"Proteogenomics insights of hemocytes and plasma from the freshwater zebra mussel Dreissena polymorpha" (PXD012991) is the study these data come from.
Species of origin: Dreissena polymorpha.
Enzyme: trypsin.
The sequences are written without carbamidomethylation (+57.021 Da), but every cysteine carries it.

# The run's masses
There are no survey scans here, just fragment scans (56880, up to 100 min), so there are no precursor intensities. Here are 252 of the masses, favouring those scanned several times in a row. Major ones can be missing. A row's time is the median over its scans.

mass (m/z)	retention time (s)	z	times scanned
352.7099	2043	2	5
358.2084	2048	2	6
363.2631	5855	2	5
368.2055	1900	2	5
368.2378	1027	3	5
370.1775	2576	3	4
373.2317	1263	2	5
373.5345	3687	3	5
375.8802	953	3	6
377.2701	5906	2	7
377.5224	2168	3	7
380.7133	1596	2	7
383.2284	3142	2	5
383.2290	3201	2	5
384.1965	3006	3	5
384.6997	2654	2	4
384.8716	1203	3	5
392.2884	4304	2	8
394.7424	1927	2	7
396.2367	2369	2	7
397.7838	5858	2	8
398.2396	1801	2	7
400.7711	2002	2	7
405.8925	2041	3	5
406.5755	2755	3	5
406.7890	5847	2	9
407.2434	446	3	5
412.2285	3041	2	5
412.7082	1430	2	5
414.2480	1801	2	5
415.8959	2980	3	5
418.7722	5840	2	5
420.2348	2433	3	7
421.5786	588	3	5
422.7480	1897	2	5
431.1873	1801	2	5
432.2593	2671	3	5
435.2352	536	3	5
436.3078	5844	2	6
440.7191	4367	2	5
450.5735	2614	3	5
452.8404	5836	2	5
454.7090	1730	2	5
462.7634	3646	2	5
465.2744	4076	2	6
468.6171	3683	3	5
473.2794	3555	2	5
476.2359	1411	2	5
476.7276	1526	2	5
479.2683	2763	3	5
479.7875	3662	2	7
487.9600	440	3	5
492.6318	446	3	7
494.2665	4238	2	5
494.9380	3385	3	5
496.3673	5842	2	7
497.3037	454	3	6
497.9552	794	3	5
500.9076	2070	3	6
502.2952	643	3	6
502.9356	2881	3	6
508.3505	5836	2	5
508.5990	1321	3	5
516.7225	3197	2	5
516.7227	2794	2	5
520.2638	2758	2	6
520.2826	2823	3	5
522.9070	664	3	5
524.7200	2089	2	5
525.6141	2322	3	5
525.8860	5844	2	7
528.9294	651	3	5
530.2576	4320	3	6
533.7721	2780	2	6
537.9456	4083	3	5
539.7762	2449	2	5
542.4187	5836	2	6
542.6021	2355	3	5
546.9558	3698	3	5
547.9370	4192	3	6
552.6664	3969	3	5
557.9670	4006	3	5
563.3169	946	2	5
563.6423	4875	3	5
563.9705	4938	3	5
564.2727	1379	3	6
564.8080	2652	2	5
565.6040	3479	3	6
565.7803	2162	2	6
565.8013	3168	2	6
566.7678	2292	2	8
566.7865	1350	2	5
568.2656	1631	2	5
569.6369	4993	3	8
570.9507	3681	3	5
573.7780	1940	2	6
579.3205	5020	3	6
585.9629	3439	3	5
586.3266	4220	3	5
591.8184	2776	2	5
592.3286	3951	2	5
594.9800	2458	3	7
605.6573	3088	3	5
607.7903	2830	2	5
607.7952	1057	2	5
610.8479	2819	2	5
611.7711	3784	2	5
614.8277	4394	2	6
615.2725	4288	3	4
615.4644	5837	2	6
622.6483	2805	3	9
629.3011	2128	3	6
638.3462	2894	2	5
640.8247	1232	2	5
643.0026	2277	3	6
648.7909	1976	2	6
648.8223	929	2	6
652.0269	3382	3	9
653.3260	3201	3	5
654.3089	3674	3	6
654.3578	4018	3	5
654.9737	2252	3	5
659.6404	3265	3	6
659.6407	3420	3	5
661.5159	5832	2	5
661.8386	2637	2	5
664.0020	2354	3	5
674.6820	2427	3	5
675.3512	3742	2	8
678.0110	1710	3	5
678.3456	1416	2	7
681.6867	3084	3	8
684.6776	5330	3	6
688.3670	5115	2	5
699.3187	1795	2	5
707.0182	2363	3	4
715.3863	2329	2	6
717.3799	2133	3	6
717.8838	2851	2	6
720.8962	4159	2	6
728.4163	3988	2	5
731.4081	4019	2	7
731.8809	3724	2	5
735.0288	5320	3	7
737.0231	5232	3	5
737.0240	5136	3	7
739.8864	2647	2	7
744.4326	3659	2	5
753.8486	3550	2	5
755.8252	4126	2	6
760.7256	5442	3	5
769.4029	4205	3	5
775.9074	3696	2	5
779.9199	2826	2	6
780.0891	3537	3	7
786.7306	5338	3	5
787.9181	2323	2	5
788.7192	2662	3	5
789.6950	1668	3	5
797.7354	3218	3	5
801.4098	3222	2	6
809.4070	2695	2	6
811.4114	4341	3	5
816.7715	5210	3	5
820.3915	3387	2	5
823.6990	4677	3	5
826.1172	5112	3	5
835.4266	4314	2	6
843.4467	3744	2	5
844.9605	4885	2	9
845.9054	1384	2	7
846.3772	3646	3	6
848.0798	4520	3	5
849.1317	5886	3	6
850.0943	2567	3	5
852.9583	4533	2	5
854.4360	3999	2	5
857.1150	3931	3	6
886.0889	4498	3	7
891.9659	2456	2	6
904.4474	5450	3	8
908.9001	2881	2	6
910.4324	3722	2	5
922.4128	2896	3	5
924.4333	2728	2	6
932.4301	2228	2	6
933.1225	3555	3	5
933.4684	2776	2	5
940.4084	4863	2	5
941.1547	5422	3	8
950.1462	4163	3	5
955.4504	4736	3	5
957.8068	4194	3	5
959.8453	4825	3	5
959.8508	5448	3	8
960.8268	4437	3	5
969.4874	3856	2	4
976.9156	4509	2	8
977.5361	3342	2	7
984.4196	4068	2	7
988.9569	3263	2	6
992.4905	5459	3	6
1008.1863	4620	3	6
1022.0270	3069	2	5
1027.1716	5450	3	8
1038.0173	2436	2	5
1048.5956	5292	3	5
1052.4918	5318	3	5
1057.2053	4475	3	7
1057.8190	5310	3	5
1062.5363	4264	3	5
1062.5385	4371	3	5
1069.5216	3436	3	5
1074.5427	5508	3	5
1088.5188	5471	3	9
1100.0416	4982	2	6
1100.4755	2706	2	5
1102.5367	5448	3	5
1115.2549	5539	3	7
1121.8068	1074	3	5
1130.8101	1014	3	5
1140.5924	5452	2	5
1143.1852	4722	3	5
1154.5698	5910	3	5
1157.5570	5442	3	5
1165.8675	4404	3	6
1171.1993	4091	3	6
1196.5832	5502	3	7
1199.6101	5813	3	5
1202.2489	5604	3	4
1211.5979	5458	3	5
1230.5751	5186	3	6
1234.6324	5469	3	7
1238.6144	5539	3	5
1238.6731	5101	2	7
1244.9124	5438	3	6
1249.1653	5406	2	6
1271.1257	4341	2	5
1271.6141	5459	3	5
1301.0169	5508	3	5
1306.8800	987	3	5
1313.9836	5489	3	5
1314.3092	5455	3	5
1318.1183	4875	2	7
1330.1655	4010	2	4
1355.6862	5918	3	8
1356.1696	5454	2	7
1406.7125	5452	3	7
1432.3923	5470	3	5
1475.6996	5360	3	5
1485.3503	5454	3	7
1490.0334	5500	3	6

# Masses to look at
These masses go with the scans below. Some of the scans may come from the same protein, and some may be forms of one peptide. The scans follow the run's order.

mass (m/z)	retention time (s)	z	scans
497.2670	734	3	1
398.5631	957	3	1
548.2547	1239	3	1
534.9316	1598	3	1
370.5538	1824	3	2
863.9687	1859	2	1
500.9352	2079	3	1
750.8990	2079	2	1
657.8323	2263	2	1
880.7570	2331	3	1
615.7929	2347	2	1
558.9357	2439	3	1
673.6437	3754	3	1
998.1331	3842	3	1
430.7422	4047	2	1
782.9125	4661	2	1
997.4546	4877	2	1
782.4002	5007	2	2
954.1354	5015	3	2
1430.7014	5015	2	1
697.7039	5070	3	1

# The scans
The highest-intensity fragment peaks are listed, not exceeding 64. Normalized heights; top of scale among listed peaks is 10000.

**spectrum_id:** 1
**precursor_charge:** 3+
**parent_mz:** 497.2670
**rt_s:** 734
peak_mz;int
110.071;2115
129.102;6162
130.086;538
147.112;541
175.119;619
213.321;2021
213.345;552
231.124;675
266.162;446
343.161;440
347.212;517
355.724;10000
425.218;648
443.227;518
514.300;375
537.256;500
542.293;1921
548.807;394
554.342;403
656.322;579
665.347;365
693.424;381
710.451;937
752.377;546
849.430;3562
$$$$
Fragment assignments:
129.102 → y1-H2O
130.086 → y1-NH3
147.112 → y1
343.161 → internal-AGDV
425.218 → y8 2+
443.227 → b5
514.300 → a6
537.256 → y5
542.293 → b6
665.347 → y6
752.377 → y7
849.430 → y8
Peptide: KAAGDVVPSKSDTSK
Probability: 0.99
Protein: Uncharacterized protein (DPMN_016910, A0A9D4NGI6)

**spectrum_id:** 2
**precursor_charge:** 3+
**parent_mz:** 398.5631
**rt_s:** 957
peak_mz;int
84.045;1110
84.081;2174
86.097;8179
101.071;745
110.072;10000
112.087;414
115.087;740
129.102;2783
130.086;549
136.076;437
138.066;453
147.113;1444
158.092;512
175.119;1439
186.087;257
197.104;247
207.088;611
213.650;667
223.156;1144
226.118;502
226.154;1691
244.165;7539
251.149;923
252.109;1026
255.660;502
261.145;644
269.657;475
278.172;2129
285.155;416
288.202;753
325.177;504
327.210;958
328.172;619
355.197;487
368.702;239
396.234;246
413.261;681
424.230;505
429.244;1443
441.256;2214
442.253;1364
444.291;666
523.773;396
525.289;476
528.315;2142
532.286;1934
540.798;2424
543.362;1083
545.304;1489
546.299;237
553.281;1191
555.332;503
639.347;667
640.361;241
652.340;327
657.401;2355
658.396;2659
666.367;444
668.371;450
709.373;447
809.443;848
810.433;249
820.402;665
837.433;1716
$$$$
Fragment assignments:
84.045 → Imm-Q-NH3
84.081 → Imm-K-NH3
86.097 → Imm-L/I
101.071 → Imm-Q
112.087 → Imm-R-NH3
129.102 → y1-H2O
130.086 → y1-NH3
147.113 → y1
226.154 → y2-H2O
244.165 → y2
261.145 → b5-NH3 2+
269.657 → b5 2+
285.155 → internal-QVG
325.177 → b6-NH3 2+
327.210 → b3
328.172 → internal-GRN
355.197 → y3-NH3
368.702 → y7-NH3 2+
413.261 → a4
424.230 → b4-NH3
429.244 → y4
441.256 → b4
528.315 → y5
532.286 → y10-NH3 2+
540.798 → y10 2+
639.347 → y6-NH3
666.367 → b6
Peptide: IGRNPQVGQPK
Probability: 0.99
Protein: SLIT-ROBO Rho GTPase activating protein (DPMN_005058, A0A9D4MPM5)

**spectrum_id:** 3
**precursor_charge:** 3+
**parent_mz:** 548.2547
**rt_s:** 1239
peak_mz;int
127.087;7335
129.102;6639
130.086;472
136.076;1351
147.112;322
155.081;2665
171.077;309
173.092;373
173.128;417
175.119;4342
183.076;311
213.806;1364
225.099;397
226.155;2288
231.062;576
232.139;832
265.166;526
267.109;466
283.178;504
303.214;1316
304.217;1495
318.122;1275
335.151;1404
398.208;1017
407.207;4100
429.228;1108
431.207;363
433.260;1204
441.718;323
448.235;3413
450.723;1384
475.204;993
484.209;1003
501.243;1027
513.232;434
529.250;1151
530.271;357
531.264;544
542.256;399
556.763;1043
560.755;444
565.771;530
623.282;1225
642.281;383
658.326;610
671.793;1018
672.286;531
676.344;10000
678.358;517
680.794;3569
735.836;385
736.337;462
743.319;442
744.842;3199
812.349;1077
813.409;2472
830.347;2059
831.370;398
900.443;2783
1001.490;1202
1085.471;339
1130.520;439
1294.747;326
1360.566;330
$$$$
Fragment assignments:
127.087 → a2
155.081 → b2
175.119 → y1
225.099 → internal-SH
226.155 → internal-PK
231.062 → internal-DD
265.166 → b3-H2O
267.109 → internal-HE
283.178 → b3
318.122 → y2-NH3
335.151 → y2
398.208 → b4
407.207 → y6 2+
431.207 → y3-NH3
441.718 → y7-H2O 2+
448.235 → y3
450.723 → y7 2+
475.204 → b9-H2O 2+
484.209 → b9 2+
501.243 → y8 2+
513.232 → b5
529.250 → y13 3+
530.271 → y4-NH3
542.256 → parent-H2O 3+
556.763 → y9-H2O 2+
565.771 → y9 2+
623.282 → y10 2+
642.281 → b6
658.326 → y5-H2O
671.793 → y11-H2O 2+
672.286 → y11-NH3 2+
676.344 → y5
680.794 → y11 2+
735.836 → y12-H2O 2+
736.337 → y12-NH3 2+
743.319 → b7
744.842 → y12 2+
812.349 → b8-H2O
813.409 → y6
830.347 → b8
900.443 → y7
1001.490 → y8
1130.520 → y9
1360.566 → y11
Peptide: GPKDDETSHEVLCR
Probability: 0.99
Protein: ADF-H domain-containing protein (DPMN_051335, A0A9D4CIT1)

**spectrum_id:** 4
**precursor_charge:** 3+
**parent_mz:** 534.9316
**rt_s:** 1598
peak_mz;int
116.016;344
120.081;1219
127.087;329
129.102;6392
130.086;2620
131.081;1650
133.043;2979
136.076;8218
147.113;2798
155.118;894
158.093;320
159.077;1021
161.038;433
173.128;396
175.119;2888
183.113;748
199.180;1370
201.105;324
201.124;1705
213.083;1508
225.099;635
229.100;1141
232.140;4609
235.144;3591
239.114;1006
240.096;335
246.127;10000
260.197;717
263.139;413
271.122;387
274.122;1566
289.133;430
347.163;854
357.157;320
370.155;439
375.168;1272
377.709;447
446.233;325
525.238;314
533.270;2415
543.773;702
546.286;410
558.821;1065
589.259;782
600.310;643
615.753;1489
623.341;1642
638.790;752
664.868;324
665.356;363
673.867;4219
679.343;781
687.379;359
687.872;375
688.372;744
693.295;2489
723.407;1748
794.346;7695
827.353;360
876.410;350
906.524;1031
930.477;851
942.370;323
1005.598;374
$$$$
Fragment assignments:
129.102 → y1-H2O
130.086 → y1-NH3
133.043 → a1
147.113 → y1
260.197 → y2
271.122 → b2-H2O
289.133 → b2
377.709 → y6 2+
543.773 → y10 2+
600.310 → y11 2+
615.753 → b11 2+
Peptide: CKDIGSTSHEDILK
Probability: 0.90
Protein: SLIT-ROBO Rho GTPase activating protein (DPMN_005058, A0A9D4MPM5)

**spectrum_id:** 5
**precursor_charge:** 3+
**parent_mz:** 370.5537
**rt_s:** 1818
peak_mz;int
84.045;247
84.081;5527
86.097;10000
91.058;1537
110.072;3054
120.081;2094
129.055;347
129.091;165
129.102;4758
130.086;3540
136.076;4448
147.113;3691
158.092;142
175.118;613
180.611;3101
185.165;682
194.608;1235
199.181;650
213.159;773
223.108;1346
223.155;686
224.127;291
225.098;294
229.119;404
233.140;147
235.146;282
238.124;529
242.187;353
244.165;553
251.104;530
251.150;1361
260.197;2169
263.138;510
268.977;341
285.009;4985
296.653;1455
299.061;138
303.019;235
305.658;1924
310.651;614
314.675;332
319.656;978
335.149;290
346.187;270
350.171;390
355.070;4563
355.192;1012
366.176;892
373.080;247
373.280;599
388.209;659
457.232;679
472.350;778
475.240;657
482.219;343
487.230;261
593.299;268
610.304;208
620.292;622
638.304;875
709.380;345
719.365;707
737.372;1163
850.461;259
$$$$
Fragment assignments:
84.081 → Imm-K-NH3
86.097 → Imm-L/I
110.072 → Imm-H
129.102 → y1-H2O
130.086 → y1-NH3
136.076 → Imm-Y
147.113 → y1
185.165 → internal-VI-CO
194.608 → b3 2+
213.159 → internal-VI
223.108 → internal-SY-CO
223.155 → a2
225.098 → internal-HS
229.119 → b4-H2O 2+
233.140 → b2-H2O
235.146 → internal-YV-CO
238.124 → b4 2+
242.187 → y2-H2O
251.104 → internal-SY
251.150 → b2
260.197 → y2
263.138 → internal-YV
310.651 → b5-H2O 2+
319.656 → b5 2+
350.171 → internal-SYV
373.280 → y3
388.209 → b3
457.232 → b4-H2O
472.350 → y4
475.240 → b4
487.230 → internal-HSYV
620.292 → b5-H2O
638.304 → b5
709.380 → a6
719.365 → b6-H2O
737.372 → b6
850.461 → b7
Peptide: HLHSYVILK
Probability: 0.99
Protein: ADF-H domain-containing protein (DPMN_051335, A0A9D4CIT1)

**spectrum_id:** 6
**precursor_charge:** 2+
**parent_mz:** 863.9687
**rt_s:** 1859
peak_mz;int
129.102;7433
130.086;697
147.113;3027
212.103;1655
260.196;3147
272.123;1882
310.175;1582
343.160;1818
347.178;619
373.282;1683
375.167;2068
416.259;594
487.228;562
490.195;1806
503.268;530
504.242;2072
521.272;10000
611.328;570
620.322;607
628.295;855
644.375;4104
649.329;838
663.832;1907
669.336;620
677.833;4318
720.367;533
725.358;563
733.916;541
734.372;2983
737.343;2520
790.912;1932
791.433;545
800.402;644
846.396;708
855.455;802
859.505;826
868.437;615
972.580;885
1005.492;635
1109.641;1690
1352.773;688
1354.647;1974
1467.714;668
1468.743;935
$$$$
Compared with scan 5, this peptide measures about 617.28 Da heavier. Recurring here: scan 5's y1, y2 and y3. Moved by the same mass, divided by the ion's charge: scan 5's b2 to 868.437 (b7 here), b3 to 1005.492 (b8 here), b5 2+ to 628.295 (b10 2+ here), b6 to 1354.647 (b11 here), b7 to 1467.714 (b12 here).
Fragment assignments:
129.102 → y1-H2O
130.086 → y1-NH3
147.113 → y1
260.196 → y2
347.178 → a3
373.282 → y3
375.167 → b3
487.228 → internal-HSYV
490.195 → b4
628.295 → b10 2+
677.833 → b11 2+
725.358 → b12-H2O 2+
734.372 → b12 2+
737.343 → b6-H2O
790.912 → b13 2+
855.455 → parent-NH3 2+
859.505 → y7
868.437 → b7
972.580 → y8
1005.492 → b8
1109.641 → y9
1352.773 → y11
1354.647 → b11
1467.714 → b12
Peptide: DMKDKHLHSYVILK
Probability: 0.99
Protein: ADF-H domain-containing protein (DPMN_051335, A0A9D4CIT1)

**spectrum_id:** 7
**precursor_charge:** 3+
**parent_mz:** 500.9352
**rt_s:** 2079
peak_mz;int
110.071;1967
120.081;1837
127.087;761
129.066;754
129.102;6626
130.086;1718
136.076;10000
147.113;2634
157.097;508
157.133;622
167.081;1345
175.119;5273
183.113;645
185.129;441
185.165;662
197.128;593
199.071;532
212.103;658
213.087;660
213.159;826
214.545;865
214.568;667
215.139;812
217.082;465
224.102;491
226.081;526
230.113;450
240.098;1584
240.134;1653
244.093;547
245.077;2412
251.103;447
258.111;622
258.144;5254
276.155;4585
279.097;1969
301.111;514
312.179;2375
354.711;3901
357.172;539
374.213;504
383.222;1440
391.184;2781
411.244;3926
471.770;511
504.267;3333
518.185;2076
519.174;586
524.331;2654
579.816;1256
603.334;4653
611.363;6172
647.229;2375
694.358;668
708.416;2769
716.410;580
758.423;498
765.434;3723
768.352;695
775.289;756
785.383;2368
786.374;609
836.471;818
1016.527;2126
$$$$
Fragment assignments:
129.102 → y1-H2O
130.086 → y1-NH3
147.113 → y1
258.144 → y2-H2O
276.155 → y2
391.184 → y3
504.267 → y4
603.334 → y5
694.358 → y12 2+
768.352 → b7-NH3
785.383 → b7
1016.527 → y9
Peptide: INEKGDQIVLDEK
Probability: 0.99
Protein: ADF-H domain-containing protein (DPMN_051335, A0A9D4CIT1)
Probably mixed in: QEYDEAGPSIVHR [z=3] - y1 175.119, b2 258.111, y2 312.179, y3 411.244, y4 524.331, y5 611.363, y6 708.416, y7 765.434, y8 836.471

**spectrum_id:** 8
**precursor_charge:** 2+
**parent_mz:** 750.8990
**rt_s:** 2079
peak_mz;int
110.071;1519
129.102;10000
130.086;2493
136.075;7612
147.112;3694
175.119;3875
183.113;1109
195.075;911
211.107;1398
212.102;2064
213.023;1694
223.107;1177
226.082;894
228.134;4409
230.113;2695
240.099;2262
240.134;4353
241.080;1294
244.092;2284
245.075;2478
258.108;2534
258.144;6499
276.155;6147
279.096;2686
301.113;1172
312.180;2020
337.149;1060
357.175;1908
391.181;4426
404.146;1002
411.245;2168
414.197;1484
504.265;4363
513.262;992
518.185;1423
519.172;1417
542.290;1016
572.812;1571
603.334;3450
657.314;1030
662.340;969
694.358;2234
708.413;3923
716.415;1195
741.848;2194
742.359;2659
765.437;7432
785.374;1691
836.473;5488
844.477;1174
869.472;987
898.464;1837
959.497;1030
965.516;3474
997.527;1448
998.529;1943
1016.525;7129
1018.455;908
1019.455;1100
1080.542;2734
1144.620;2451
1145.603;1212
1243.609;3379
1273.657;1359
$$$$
The same neutral mass as scan 7, in a different charge state and at about the same time. Recurring here: scan 7's b7, y1, y2, y3, y4, y5, y9 and y12 2+.
Fragment assignments:
129.102 → y1-H2O
130.086 → y1-NH3
147.112 → y1
211.107 → b2-NH3
228.134 → b2
258.144 → y2-H2O
276.155 → y2
301.113 → internal-GDQ
357.175 → b3
391.181 → y3
414.197 → internal-GDQI
504.265 → y4
542.290 → b5
572.812 → y10 2+
603.334 → y5
657.314 → b6
694.358 → y12 2+
716.415 → y6
785.374 → b7
844.477 → y7
898.464 → b8
959.497 → y8
997.527 → b9
1016.525 → y9
1144.620 → y10
1273.657 → y11
Peptide: INEKGDQIVLDEK
Probability: 0.99
Protein: ADF-H domain-containing protein (DPMN_051335, A0A9D4CIT1)
Probably mixed in: QEYDEAGPSIVHR [z=2] - y1 175.119, b2 258.108, y3 411.245, y6 708.413, y7 765.437, y8 836.473, y9 965.516, y10 1080.542, y11 1243.609

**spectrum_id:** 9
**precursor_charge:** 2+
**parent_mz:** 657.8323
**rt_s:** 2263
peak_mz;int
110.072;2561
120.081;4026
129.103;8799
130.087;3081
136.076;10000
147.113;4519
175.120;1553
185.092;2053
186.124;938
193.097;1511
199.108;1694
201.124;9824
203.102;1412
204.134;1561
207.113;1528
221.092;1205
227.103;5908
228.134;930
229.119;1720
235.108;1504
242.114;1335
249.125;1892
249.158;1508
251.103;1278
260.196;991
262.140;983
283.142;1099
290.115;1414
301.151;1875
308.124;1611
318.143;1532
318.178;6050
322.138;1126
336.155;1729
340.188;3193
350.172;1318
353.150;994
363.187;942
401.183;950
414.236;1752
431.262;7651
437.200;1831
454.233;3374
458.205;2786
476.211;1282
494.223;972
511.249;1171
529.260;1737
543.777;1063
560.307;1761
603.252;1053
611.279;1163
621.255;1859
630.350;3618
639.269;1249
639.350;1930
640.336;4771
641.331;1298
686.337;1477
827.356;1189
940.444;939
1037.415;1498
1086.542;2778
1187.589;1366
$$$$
Against scan 4, this peptide measures about 288.12 Da lighter. Recurring here: that scan's y1, y2 and y10 2+.
Fragment assignments:
110.072 → Imm-H
129.103 → y1-H2O
130.087 → y1-NH3
147.113 → y1
201.124 → a2
229.119 → b2
260.196 → y2
543.777 → y10 2+
827.356 → b8
1086.542 → y10
Peptide: DIGSTSHEDILK
Probability: 0.90
Protein: SLIT-ROBO Rho GTPase activating protein (DPMN_005058, A0A9D4MPM5)

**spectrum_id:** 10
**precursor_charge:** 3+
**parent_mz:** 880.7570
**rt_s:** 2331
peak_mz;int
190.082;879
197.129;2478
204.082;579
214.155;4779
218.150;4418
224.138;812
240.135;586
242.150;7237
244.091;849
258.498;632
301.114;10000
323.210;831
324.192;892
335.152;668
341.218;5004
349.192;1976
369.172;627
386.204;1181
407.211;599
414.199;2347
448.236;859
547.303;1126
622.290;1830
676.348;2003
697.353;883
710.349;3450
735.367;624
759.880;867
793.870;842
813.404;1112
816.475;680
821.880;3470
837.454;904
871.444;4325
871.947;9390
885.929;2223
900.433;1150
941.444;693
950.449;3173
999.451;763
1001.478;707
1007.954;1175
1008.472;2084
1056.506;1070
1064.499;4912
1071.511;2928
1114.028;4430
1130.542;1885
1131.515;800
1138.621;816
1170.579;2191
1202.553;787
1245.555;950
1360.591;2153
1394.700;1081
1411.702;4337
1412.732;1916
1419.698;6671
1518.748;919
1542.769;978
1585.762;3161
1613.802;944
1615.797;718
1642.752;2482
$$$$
Against scan 3, the neutral mass is about 997.51 Da heavier. Shared peaks include scan 3's y3, y5, y6, y6 2+, y7, y8, y9 and y11.
Fragment assignments:
301.114 → b3
335.152 → y2
341.218 → internal-QIV
386.204 → a4
407.211 → y6 2+
414.199 → b4
448.236 → y3
547.303 → y4
676.348 → y5
813.404 → y6
821.880 → y14 2+
885.929 → y15 2+
900.433 → y7
941.444 → y16-H2O 2+
950.449 → y16 2+
999.451 → y17-NH3 2+
1001.478 → y8
1007.954 → y17 2+
1064.499 → y18 2+
1114.028 → y19 2+
1130.542 → y9
1170.579 → y20 2+
1245.555 → y10
1360.591 → y11
1642.752 → y14
Peptide: GDQIVLDEKGPKDDETSHEVLCR
Probability: 0.99
Protein: ADF-H domain-containing protein (DPMN_051335, A0A9D4CIT1)

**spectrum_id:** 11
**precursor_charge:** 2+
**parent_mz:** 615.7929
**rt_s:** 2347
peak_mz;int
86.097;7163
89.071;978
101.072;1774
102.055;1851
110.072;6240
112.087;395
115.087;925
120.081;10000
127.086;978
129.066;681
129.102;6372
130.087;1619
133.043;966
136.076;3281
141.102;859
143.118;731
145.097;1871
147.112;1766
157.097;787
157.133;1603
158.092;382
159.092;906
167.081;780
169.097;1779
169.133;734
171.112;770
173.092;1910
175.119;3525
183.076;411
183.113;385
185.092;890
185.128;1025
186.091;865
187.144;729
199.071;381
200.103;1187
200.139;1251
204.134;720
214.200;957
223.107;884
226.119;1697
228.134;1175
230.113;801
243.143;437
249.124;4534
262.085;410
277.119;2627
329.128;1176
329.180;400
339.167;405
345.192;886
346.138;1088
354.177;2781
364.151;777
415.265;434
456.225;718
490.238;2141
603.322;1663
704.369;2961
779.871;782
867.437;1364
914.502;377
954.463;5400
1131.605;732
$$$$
Fragment assignments:
86.097 → Imm-L/I
102.055 → Imm-E
112.087 → Imm-R-NH3
120.081 → Imm-F
136.076 → Imm-Y
158.092 → y1-NH3
175.119 → y1
249.124 → a2
277.119 → b2
346.138 → b3-H2O
364.151 → b3
490.238 → y4
603.322 → y5
704.369 → y6
867.437 → y7
954.463 → y8
Peptide: FESYTLSNNR
Probability: 0.99
Protein: SLIT-ROBO Rho GTPase activating protein (DPMN_005058, A0A9D4MPM5)

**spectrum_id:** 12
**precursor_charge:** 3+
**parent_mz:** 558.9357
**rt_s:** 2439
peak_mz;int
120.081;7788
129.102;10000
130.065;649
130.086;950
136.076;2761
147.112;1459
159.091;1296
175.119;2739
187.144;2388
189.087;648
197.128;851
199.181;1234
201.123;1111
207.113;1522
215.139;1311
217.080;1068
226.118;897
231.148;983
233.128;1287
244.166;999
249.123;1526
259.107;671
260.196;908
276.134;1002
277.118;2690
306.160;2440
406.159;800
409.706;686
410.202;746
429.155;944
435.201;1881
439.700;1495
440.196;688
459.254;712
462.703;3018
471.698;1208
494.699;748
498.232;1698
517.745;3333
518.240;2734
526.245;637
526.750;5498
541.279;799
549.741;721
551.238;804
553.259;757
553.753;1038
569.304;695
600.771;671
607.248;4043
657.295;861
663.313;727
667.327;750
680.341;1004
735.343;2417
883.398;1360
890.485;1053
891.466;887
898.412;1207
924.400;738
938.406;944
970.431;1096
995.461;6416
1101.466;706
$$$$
Fragment assignments:
120.081 → Imm-F
136.076 → Imm-Y
175.119 → y1
306.160 → y2
435.201 → y3
498.232 → y8 2+
553.259 → parent-NH3 3+
553.753 → y9-NH3 2+
607.248 → y5
663.313 → b5-NH3
680.341 → b5
735.343 → y6
898.412 → y7
995.461 → y8
Peptide: KFEFQPYKGDEMR
Probability: 0.99
Protein: SLIT-ROBO Rho GTPase activating protein (DPMN_005058, A0A9D4MPM5)

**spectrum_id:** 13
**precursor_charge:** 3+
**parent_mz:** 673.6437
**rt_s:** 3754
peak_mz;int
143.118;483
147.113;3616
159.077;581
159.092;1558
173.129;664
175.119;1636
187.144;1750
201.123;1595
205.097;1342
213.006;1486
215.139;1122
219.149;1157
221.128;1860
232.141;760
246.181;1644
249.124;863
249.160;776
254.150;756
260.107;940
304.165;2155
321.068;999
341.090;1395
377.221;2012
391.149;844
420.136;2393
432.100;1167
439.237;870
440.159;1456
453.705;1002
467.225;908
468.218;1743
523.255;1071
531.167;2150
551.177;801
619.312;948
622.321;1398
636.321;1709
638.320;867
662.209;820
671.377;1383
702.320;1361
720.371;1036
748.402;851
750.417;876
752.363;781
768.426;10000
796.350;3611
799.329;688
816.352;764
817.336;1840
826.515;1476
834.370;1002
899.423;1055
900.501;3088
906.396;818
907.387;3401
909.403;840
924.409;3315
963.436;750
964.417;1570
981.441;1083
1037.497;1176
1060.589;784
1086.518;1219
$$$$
Fragment assignments:
147.113 → y1
246.181 → y2
377.221 → y3
391.149 → internal-CVM
420.136 → internal-CCV
551.177 → internal-CCVM
636.321 → y5
796.350 → y6
816.352 → b7-H2O
817.336 → b7-NH3
834.370 → b7
907.387 → y7-NH3
924.409 → y7
981.441 → b8
1037.497 → y8
Peptide: QSM[Oxidation]KLDDFIQCCVMVK as its M+1 isotope
Probability: 0.99
Protein: EF-hand domain-containing protein (DPMN_069916, A0A9D4BVA5)

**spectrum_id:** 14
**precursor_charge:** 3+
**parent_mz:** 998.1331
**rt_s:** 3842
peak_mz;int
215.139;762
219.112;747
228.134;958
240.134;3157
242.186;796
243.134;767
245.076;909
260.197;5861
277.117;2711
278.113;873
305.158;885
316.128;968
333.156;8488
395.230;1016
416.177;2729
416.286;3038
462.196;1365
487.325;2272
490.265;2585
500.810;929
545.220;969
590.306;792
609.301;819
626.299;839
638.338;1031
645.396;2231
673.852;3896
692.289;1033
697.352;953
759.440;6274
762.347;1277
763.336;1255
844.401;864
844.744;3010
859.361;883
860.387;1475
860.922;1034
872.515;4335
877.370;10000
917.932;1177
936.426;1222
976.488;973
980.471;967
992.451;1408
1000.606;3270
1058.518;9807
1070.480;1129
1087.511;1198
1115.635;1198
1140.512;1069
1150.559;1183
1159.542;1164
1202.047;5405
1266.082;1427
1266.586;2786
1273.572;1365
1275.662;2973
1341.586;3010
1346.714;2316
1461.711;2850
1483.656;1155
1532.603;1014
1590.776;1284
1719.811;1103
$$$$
Fragment assignments:
219.112 → internal-AF
228.134 → internal-IN
242.186 → y2-H2O
245.076 → internal-DE
260.197 → y2
277.117 → internal-FE
305.158 → a3
316.128 → b3-NH3
333.156 → b3
416.177 → internal-KGDD
416.286 → y4
462.196 → b4
487.325 → y5
500.810 → y10 2+
638.338 → y12 2+
645.396 → y7
673.852 → y13 2+
759.440 → y8
762.347 → b7
859.361 → b16 2+
872.515 → y9
877.370 → b8
917.932 → y17 2+
992.451 → parent-NH3 3+
1000.606 → y10
1058.518 → y20 2+
1070.480 → b10-NH3
1087.511 → b10
1115.635 → y11
1140.512 → b11-H2O
1202.047 → y23 2+
1266.082 → y24 2+
1266.586 → y24 2+ 13C
1273.572 → b12
1275.662 → y12
1346.714 → y13
1461.711 → y14
1590.776 → y15
1719.811 → y16
Peptide: NAFEKGDDPLADEEDACDKINSAAGVLK
Probability: 0.99
Protein: SLIT-ROBO Rho GTPase activating protein (DPMN_005058, A0A9D4MPM5)

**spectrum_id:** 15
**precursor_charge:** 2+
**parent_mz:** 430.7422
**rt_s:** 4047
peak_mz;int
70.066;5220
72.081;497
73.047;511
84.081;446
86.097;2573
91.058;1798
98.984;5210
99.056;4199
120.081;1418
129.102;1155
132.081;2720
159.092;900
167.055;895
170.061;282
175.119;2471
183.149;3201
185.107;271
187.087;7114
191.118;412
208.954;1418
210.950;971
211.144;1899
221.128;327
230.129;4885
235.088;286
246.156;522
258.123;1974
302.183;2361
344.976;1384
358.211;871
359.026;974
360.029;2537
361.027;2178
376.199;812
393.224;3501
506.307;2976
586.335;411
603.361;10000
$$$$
Fragment assignments:
70.066 → Imm-P
86.097 → Imm-L/I
120.081 → Imm-F
159.092 → Imm-W
175.119 → y1
183.149 → internal-PL-CO
211.144 → internal-PL
230.129 → a2
246.156 → y2
258.123 → b2
302.183 → y5 2+
358.211 → internal-PLF
376.199 → y3-NH3
393.224 → y3
506.307 → y4
586.335 → y5-NH3
603.361 → y5
Peptide: AWPLFAR
Probability: 0.99
Protein: Maltase (DPMN_083432, A0A9D3Y8W0)

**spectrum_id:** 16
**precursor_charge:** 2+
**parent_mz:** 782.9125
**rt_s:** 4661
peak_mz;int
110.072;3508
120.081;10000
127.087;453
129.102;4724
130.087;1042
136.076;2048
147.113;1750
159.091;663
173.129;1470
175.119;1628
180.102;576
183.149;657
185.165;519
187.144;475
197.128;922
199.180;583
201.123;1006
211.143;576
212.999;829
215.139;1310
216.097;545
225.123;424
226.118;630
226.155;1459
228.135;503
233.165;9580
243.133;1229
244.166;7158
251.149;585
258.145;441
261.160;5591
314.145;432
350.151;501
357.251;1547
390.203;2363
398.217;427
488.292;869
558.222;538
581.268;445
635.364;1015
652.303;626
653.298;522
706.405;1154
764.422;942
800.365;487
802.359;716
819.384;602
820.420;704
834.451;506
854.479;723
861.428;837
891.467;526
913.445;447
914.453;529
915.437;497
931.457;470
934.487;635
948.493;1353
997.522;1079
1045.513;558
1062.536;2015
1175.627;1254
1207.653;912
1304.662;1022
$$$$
Fragment assignments:
120.081 → Imm-F
129.102 → y1-H2O
130.087 → y1-NH3
147.113 → y1
183.149 → internal-LP-CO
211.143 → internal-LP
215.139 → internal-LE-CO
225.123 → internal-LE-H2O
226.155 → y2-H2O
228.135 → internal-LN
233.165 → a2
243.133 → internal-LE
244.166 → y2
261.160 → b2
314.145 → internal-NQA
350.151 → internal-AFM
357.251 → y3
390.203 → b3
488.292 → y4
635.364 → y5
706.405 → y6
834.451 → y7
913.445 → b8-NH3
931.457 → y8-NH3
948.493 → y8
1045.513 → y9-NH3
1062.536 → y9
1175.627 → y10
1304.662 → y11
Peptide: FLELNNQAFMLPK
Probability: 0.99
Protein: SLIT-ROBO Rho GTPase activating protein (DPMN_005058, A0A9D4MPM5)

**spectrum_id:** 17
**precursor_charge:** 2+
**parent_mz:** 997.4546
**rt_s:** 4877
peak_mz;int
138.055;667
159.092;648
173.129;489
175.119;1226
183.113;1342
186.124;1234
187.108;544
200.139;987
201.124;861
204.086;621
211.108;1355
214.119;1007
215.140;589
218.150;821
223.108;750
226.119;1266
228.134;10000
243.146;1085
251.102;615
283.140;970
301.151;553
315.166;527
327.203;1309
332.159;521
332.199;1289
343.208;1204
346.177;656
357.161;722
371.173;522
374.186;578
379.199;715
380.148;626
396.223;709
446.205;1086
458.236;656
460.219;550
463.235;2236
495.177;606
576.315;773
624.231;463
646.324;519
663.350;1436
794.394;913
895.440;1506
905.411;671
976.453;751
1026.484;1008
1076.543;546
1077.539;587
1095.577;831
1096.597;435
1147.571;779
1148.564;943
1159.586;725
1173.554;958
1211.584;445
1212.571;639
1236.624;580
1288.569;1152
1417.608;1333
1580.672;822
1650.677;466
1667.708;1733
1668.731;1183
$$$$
Fragment assignments:
186.124 → internal-NV-CO
187.108 → internal-VS
200.139 → a2
201.124 → y2-NH3
211.108 → b2-NH3
214.119 → internal-NV
218.150 → y2
223.108 → internal-SY-CO
228.134 → b2
243.146 → internal-NK
251.102 → internal-SY
283.140 → internal-NVS-H2O
301.151 → internal-NVS
315.166 → y3-NH3
327.203 → b3
332.199 → y3
374.186 → internal-MNK
380.148 → internal-SYE
396.223 → b4-H2O
446.205 → y4-NH3
463.235 → y4
495.177 → internal-SYED
576.315 → y5
646.324 → y6-NH3
663.350 → y6
794.394 → y7
895.440 → y8
1026.484 → y9
1173.554 → y10
1288.569 → y11
1417.608 → y12
1580.672 → y13
1650.677 → y14-NH3
1667.708 → y14
Peptide: INVSYEDFMTMSIMNKA
Probability: 0.99
Protein: EF-hand domain-containing protein (DPMN_069916, A0A9D4BVA5)

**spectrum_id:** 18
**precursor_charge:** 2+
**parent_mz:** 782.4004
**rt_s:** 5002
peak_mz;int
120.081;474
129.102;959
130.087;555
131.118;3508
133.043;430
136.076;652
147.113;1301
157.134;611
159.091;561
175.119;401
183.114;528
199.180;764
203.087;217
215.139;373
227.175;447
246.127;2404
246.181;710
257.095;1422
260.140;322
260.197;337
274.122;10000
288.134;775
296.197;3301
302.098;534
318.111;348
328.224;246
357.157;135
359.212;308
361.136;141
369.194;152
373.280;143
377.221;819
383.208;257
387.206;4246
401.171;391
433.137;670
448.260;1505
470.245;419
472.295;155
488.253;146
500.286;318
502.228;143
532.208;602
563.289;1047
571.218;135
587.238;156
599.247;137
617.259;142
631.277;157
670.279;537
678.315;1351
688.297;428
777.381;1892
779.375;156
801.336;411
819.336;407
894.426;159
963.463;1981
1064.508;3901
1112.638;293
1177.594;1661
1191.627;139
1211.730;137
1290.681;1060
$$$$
Fragment assignments:
129.102 → y1-H2O
130.087 → y1-NH3
133.043 → Imm-C(cam)
147.113 → y1
159.091 → Imm-W
199.180 → internal-LI-CO
203.087 → internal-AM
215.139 → internal-IT
227.175 → internal-LI
246.127 → a2
246.181 → y2
260.140 → internal-TW-CO
274.122 → b2
288.134 → internal-TW
302.098 → internal-DDA
318.111 → internal-DAM
328.224 → internal-LIT
359.212 → a3
369.194 → b3-H2O
377.221 → y3
387.206 → b3
433.137 → internal-DDAM
448.260 → y4
472.295 → a4
488.253 → internal-CLIT
500.286 → b4
502.228 → internal-TWVD
563.289 → y5
678.315 → y6
777.381 → y7
963.463 → y8
1064.508 → y9
1177.594 → y10
1290.681 → y11
Peptide: LCLITWVDDAMVK
Probability: 0.99
Protein: ADF-H domain-containing protein (DPMN_051335, A0A9D4CIT1)

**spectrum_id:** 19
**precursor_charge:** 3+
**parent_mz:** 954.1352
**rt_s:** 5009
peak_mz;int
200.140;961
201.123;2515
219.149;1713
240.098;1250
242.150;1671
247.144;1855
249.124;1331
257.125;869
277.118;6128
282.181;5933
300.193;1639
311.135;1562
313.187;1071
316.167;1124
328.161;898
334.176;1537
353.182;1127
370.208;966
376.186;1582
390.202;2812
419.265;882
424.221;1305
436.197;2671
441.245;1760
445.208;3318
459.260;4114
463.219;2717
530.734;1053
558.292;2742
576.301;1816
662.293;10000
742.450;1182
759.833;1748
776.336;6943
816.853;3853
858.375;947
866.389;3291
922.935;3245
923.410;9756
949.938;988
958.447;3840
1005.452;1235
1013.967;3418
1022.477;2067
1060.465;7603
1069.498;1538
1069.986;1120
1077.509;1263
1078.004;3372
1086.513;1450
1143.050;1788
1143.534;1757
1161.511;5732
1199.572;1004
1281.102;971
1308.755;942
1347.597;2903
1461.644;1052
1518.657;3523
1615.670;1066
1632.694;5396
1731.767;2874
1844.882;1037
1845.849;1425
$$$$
Fragment assignments:
201.123 → b2
219.149 → internal-VF-CO
242.150 → internal-LQ
247.144 → internal-VF
249.124 → internal-FE-CO
257.125 → internal-QQ
277.118 → internal-FE
282.181 → b3-H2O
300.193 → b3
313.187 → internal-QAL
316.167 → internal-SVF-H2O
328.161 → internal-QQA
334.176 → internal-SVF
370.208 → internal-LQQ
376.186 → internal-VFE
390.202 → internal-FEL
436.197 → y3
441.245 → internal-LQQA
463.219 → internal-SVFE
530.734 → y8 2+
558.292 → b5-H2O
576.301 → b5
662.293 → y5
759.833 → y12 2+
776.336 → y6
816.853 → y13 2+
866.389 → y14 2+
922.935 → y15 2+
923.410 → y7
949.938 → y16-NH3 2+
958.447 → y16 2+
1013.967 → y17-NH3 2+
1022.477 → y17 2+
1060.465 → y8
1077.509 → y18-H2O 2+
1078.004 → y18-NH3 2+
1086.513 → y18 2+
1143.050 → y19 2+
1161.511 → y9
1281.102 → y21 2+
1347.597 → y10
1461.644 → y11
1518.657 → y12
1615.670 → y13-NH3
1632.694 → y13
1731.767 → y14
Peptide: ISVFELQQALVNGNWTHFNPETCR
Probability: 0.99
Protein: EF-hand domain-containing protein (DPMN_069916, A0A9D4BVA5)

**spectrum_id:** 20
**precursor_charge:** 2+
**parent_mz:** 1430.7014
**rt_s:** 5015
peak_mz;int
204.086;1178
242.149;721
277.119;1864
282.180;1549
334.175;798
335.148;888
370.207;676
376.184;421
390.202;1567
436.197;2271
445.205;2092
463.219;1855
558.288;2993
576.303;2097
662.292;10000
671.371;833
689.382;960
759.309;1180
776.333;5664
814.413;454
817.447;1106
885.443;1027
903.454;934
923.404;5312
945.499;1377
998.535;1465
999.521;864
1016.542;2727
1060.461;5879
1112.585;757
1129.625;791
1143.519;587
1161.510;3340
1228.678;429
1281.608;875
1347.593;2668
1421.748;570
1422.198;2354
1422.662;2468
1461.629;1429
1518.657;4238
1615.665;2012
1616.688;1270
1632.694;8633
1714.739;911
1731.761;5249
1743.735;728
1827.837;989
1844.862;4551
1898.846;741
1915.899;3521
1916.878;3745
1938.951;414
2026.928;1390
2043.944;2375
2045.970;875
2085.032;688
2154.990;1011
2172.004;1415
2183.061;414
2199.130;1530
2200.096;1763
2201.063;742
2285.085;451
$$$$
Same neutral mass as scan 19, in a different charge state and at about the same time. Shared peaks include scan 19's y7, y8, y9, y10, y11, y12, y13 and y14.
Fragment assignments:
242.149 → internal-LQ
277.119 → internal-FE
282.180 → b3-H2O
334.175 → internal-SVF
335.148 → y2
370.207 → internal-LQQ
376.184 → internal-VFE
390.202 → internal-FEL
436.197 → y3
463.219 → internal-SVFE
558.288 → b5-H2O
576.303 → b5
662.292 → y5
671.371 → b6-H2O
689.382 → b6
759.309 → y6-NH3
776.333 → y6
817.447 → b7
923.404 → y7
945.499 → b8
998.535 → b9-H2O
999.521 → b9-NH3
1016.542 → b9
1060.461 → y8
1112.585 → b10-NH3
1129.625 → b10
1161.510 → y9
1228.678 → b11
1347.593 → y10
1422.198 → parent-NH3 2+
1461.629 → y11
1518.657 → y12
1615.665 → y13-NH3
1632.694 → y13
1714.739 → y14-NH3
1731.761 → y14
1827.837 → y15-NH3
1844.862 → y15
1898.846 → y16-NH3
1915.899 → y16
2026.928 → y17-NH3
2043.944 → y17
2085.032 → b18
2154.990 → y18-NH3
2172.004 → y18
2285.085 → y19
Peptide: ISVFELQQALVNGNWTHFNPETCR
Probability: 0.99
Protein: EF-hand domain-containing protein (DPMN_069916, A0A9D4BVA5)

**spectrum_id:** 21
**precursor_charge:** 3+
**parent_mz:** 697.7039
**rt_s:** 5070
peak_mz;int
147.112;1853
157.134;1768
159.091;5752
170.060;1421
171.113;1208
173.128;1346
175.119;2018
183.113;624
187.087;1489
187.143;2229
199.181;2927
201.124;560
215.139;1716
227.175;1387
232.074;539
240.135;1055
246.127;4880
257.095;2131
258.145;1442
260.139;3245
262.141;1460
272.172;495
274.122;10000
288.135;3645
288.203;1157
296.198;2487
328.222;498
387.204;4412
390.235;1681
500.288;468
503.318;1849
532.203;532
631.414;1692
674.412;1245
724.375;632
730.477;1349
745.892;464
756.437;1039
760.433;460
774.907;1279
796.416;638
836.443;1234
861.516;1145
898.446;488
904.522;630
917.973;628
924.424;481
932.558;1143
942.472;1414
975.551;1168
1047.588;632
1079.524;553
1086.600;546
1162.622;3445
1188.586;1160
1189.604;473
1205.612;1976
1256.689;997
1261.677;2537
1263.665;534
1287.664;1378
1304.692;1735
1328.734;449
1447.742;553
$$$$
Fragment assignments: no assignments
Peptide: not identified

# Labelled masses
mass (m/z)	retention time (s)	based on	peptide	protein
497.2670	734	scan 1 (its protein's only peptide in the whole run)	KAAGDVVPSKSDTSK	Uncharacterized protein (A0A9D4NGI6) (rests on one peptide)
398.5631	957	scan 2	IGRNPQVGQPK	SLIT-ROBO Rho GTPase activating protein (A0A9D4MPM5)
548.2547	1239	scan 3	GPKDDETSHEVLCR	ADF-H domain-containing protein (A0A9D4CIT1)
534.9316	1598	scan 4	CKDIGSTSHEDILK	SLIT-ROBO Rho GTPase activating protein (A0A9D4MPM5)
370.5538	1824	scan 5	HLHSYVILK	ADF-H domain-containing protein (A0A9D4CIT1)
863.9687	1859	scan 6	DMKDKHLHSYVILK	ADF-H domain-containing protein (A0A9D4CIT1)
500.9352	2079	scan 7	INEKGDQIVLDEK	ADF-H domain-containing protein (A0A9D4CIT1)
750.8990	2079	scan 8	INEKGDQIVLDEK	ADF-H domain-containing protein (A0A9D4CIT1)
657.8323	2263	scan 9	DIGSTSHEDILK	SLIT-ROBO Rho GTPase activating protein (A0A9D4MPM5)
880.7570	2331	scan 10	GDQIVLDEKGPKDDETSHEVLCR	ADF-H domain-containing protein (A0A9D4CIT1)
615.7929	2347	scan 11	FESYTLSNNR	SLIT-ROBO Rho GTPase activating protein (A0A9D4MPM5)
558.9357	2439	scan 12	KFEFQPYKGDEMR	SLIT-ROBO Rho GTPase activating protein (A0A9D4MPM5)
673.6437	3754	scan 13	QSM[Oxidation]KLDDFIQCCVMVK as its M+1 isotope	EF-hand domain-containing protein (A0A9D4BVA5)
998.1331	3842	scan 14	NAFEKGDDPLADEEDACDKINSAAGVLK	SLIT-ROBO Rho GTPase activating protein (A0A9D4MPM5)
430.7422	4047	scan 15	AWPLFAR	Maltase (A0A9D3Y8W0)
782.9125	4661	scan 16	FLELNNQAFMLPK	SLIT-ROBO Rho GTPase activating protein (A0A9D4MPM5)
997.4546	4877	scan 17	INVSYEDFMTMSIMNKA	EF-hand domain-containing protein (A0A9D4BVA5)
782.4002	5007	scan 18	LCLITWVDDAMVK	ADF-H domain-containing protein (A0A9D4CIT1)
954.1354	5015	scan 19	ISVFELQQALVNGNWTHFNPETCR	EF-hand domain-containing protein (A0A9D4BVA5)
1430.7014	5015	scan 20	ISVFELQQALVNGNWTHFNPETCR	EF-hand domain-containing protein (A0A9D4BVA5)
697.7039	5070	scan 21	unknown	-

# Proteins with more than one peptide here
- Scans 2, 4, 9, 11, 12, 14 and 16: 7 peptides of SLIT-ROBO Rho GTPase activating protein (DPMN_005058, A0A9D4MPM5). These scans cover residues 128-141, 295-320, 410-419, 481-491 and 544-571 of its 629 residues.
- Scans 3, 5, 6, 7, 8, 10 and 18: 6 peptides of ADF-H domain-containing protein (DPMN_051335, A0A9D4CIT1). These scans cover residues 17-57 and 85-97 of its 144 residues.
- Scans 13, 17, 19 and 20: 3 peptides of EF-hand domain-containing protein (DPMN_069916, A0A9D4BVA5). These scans cover residues 75-98, 176-191 and 208-224 of its 224 residues.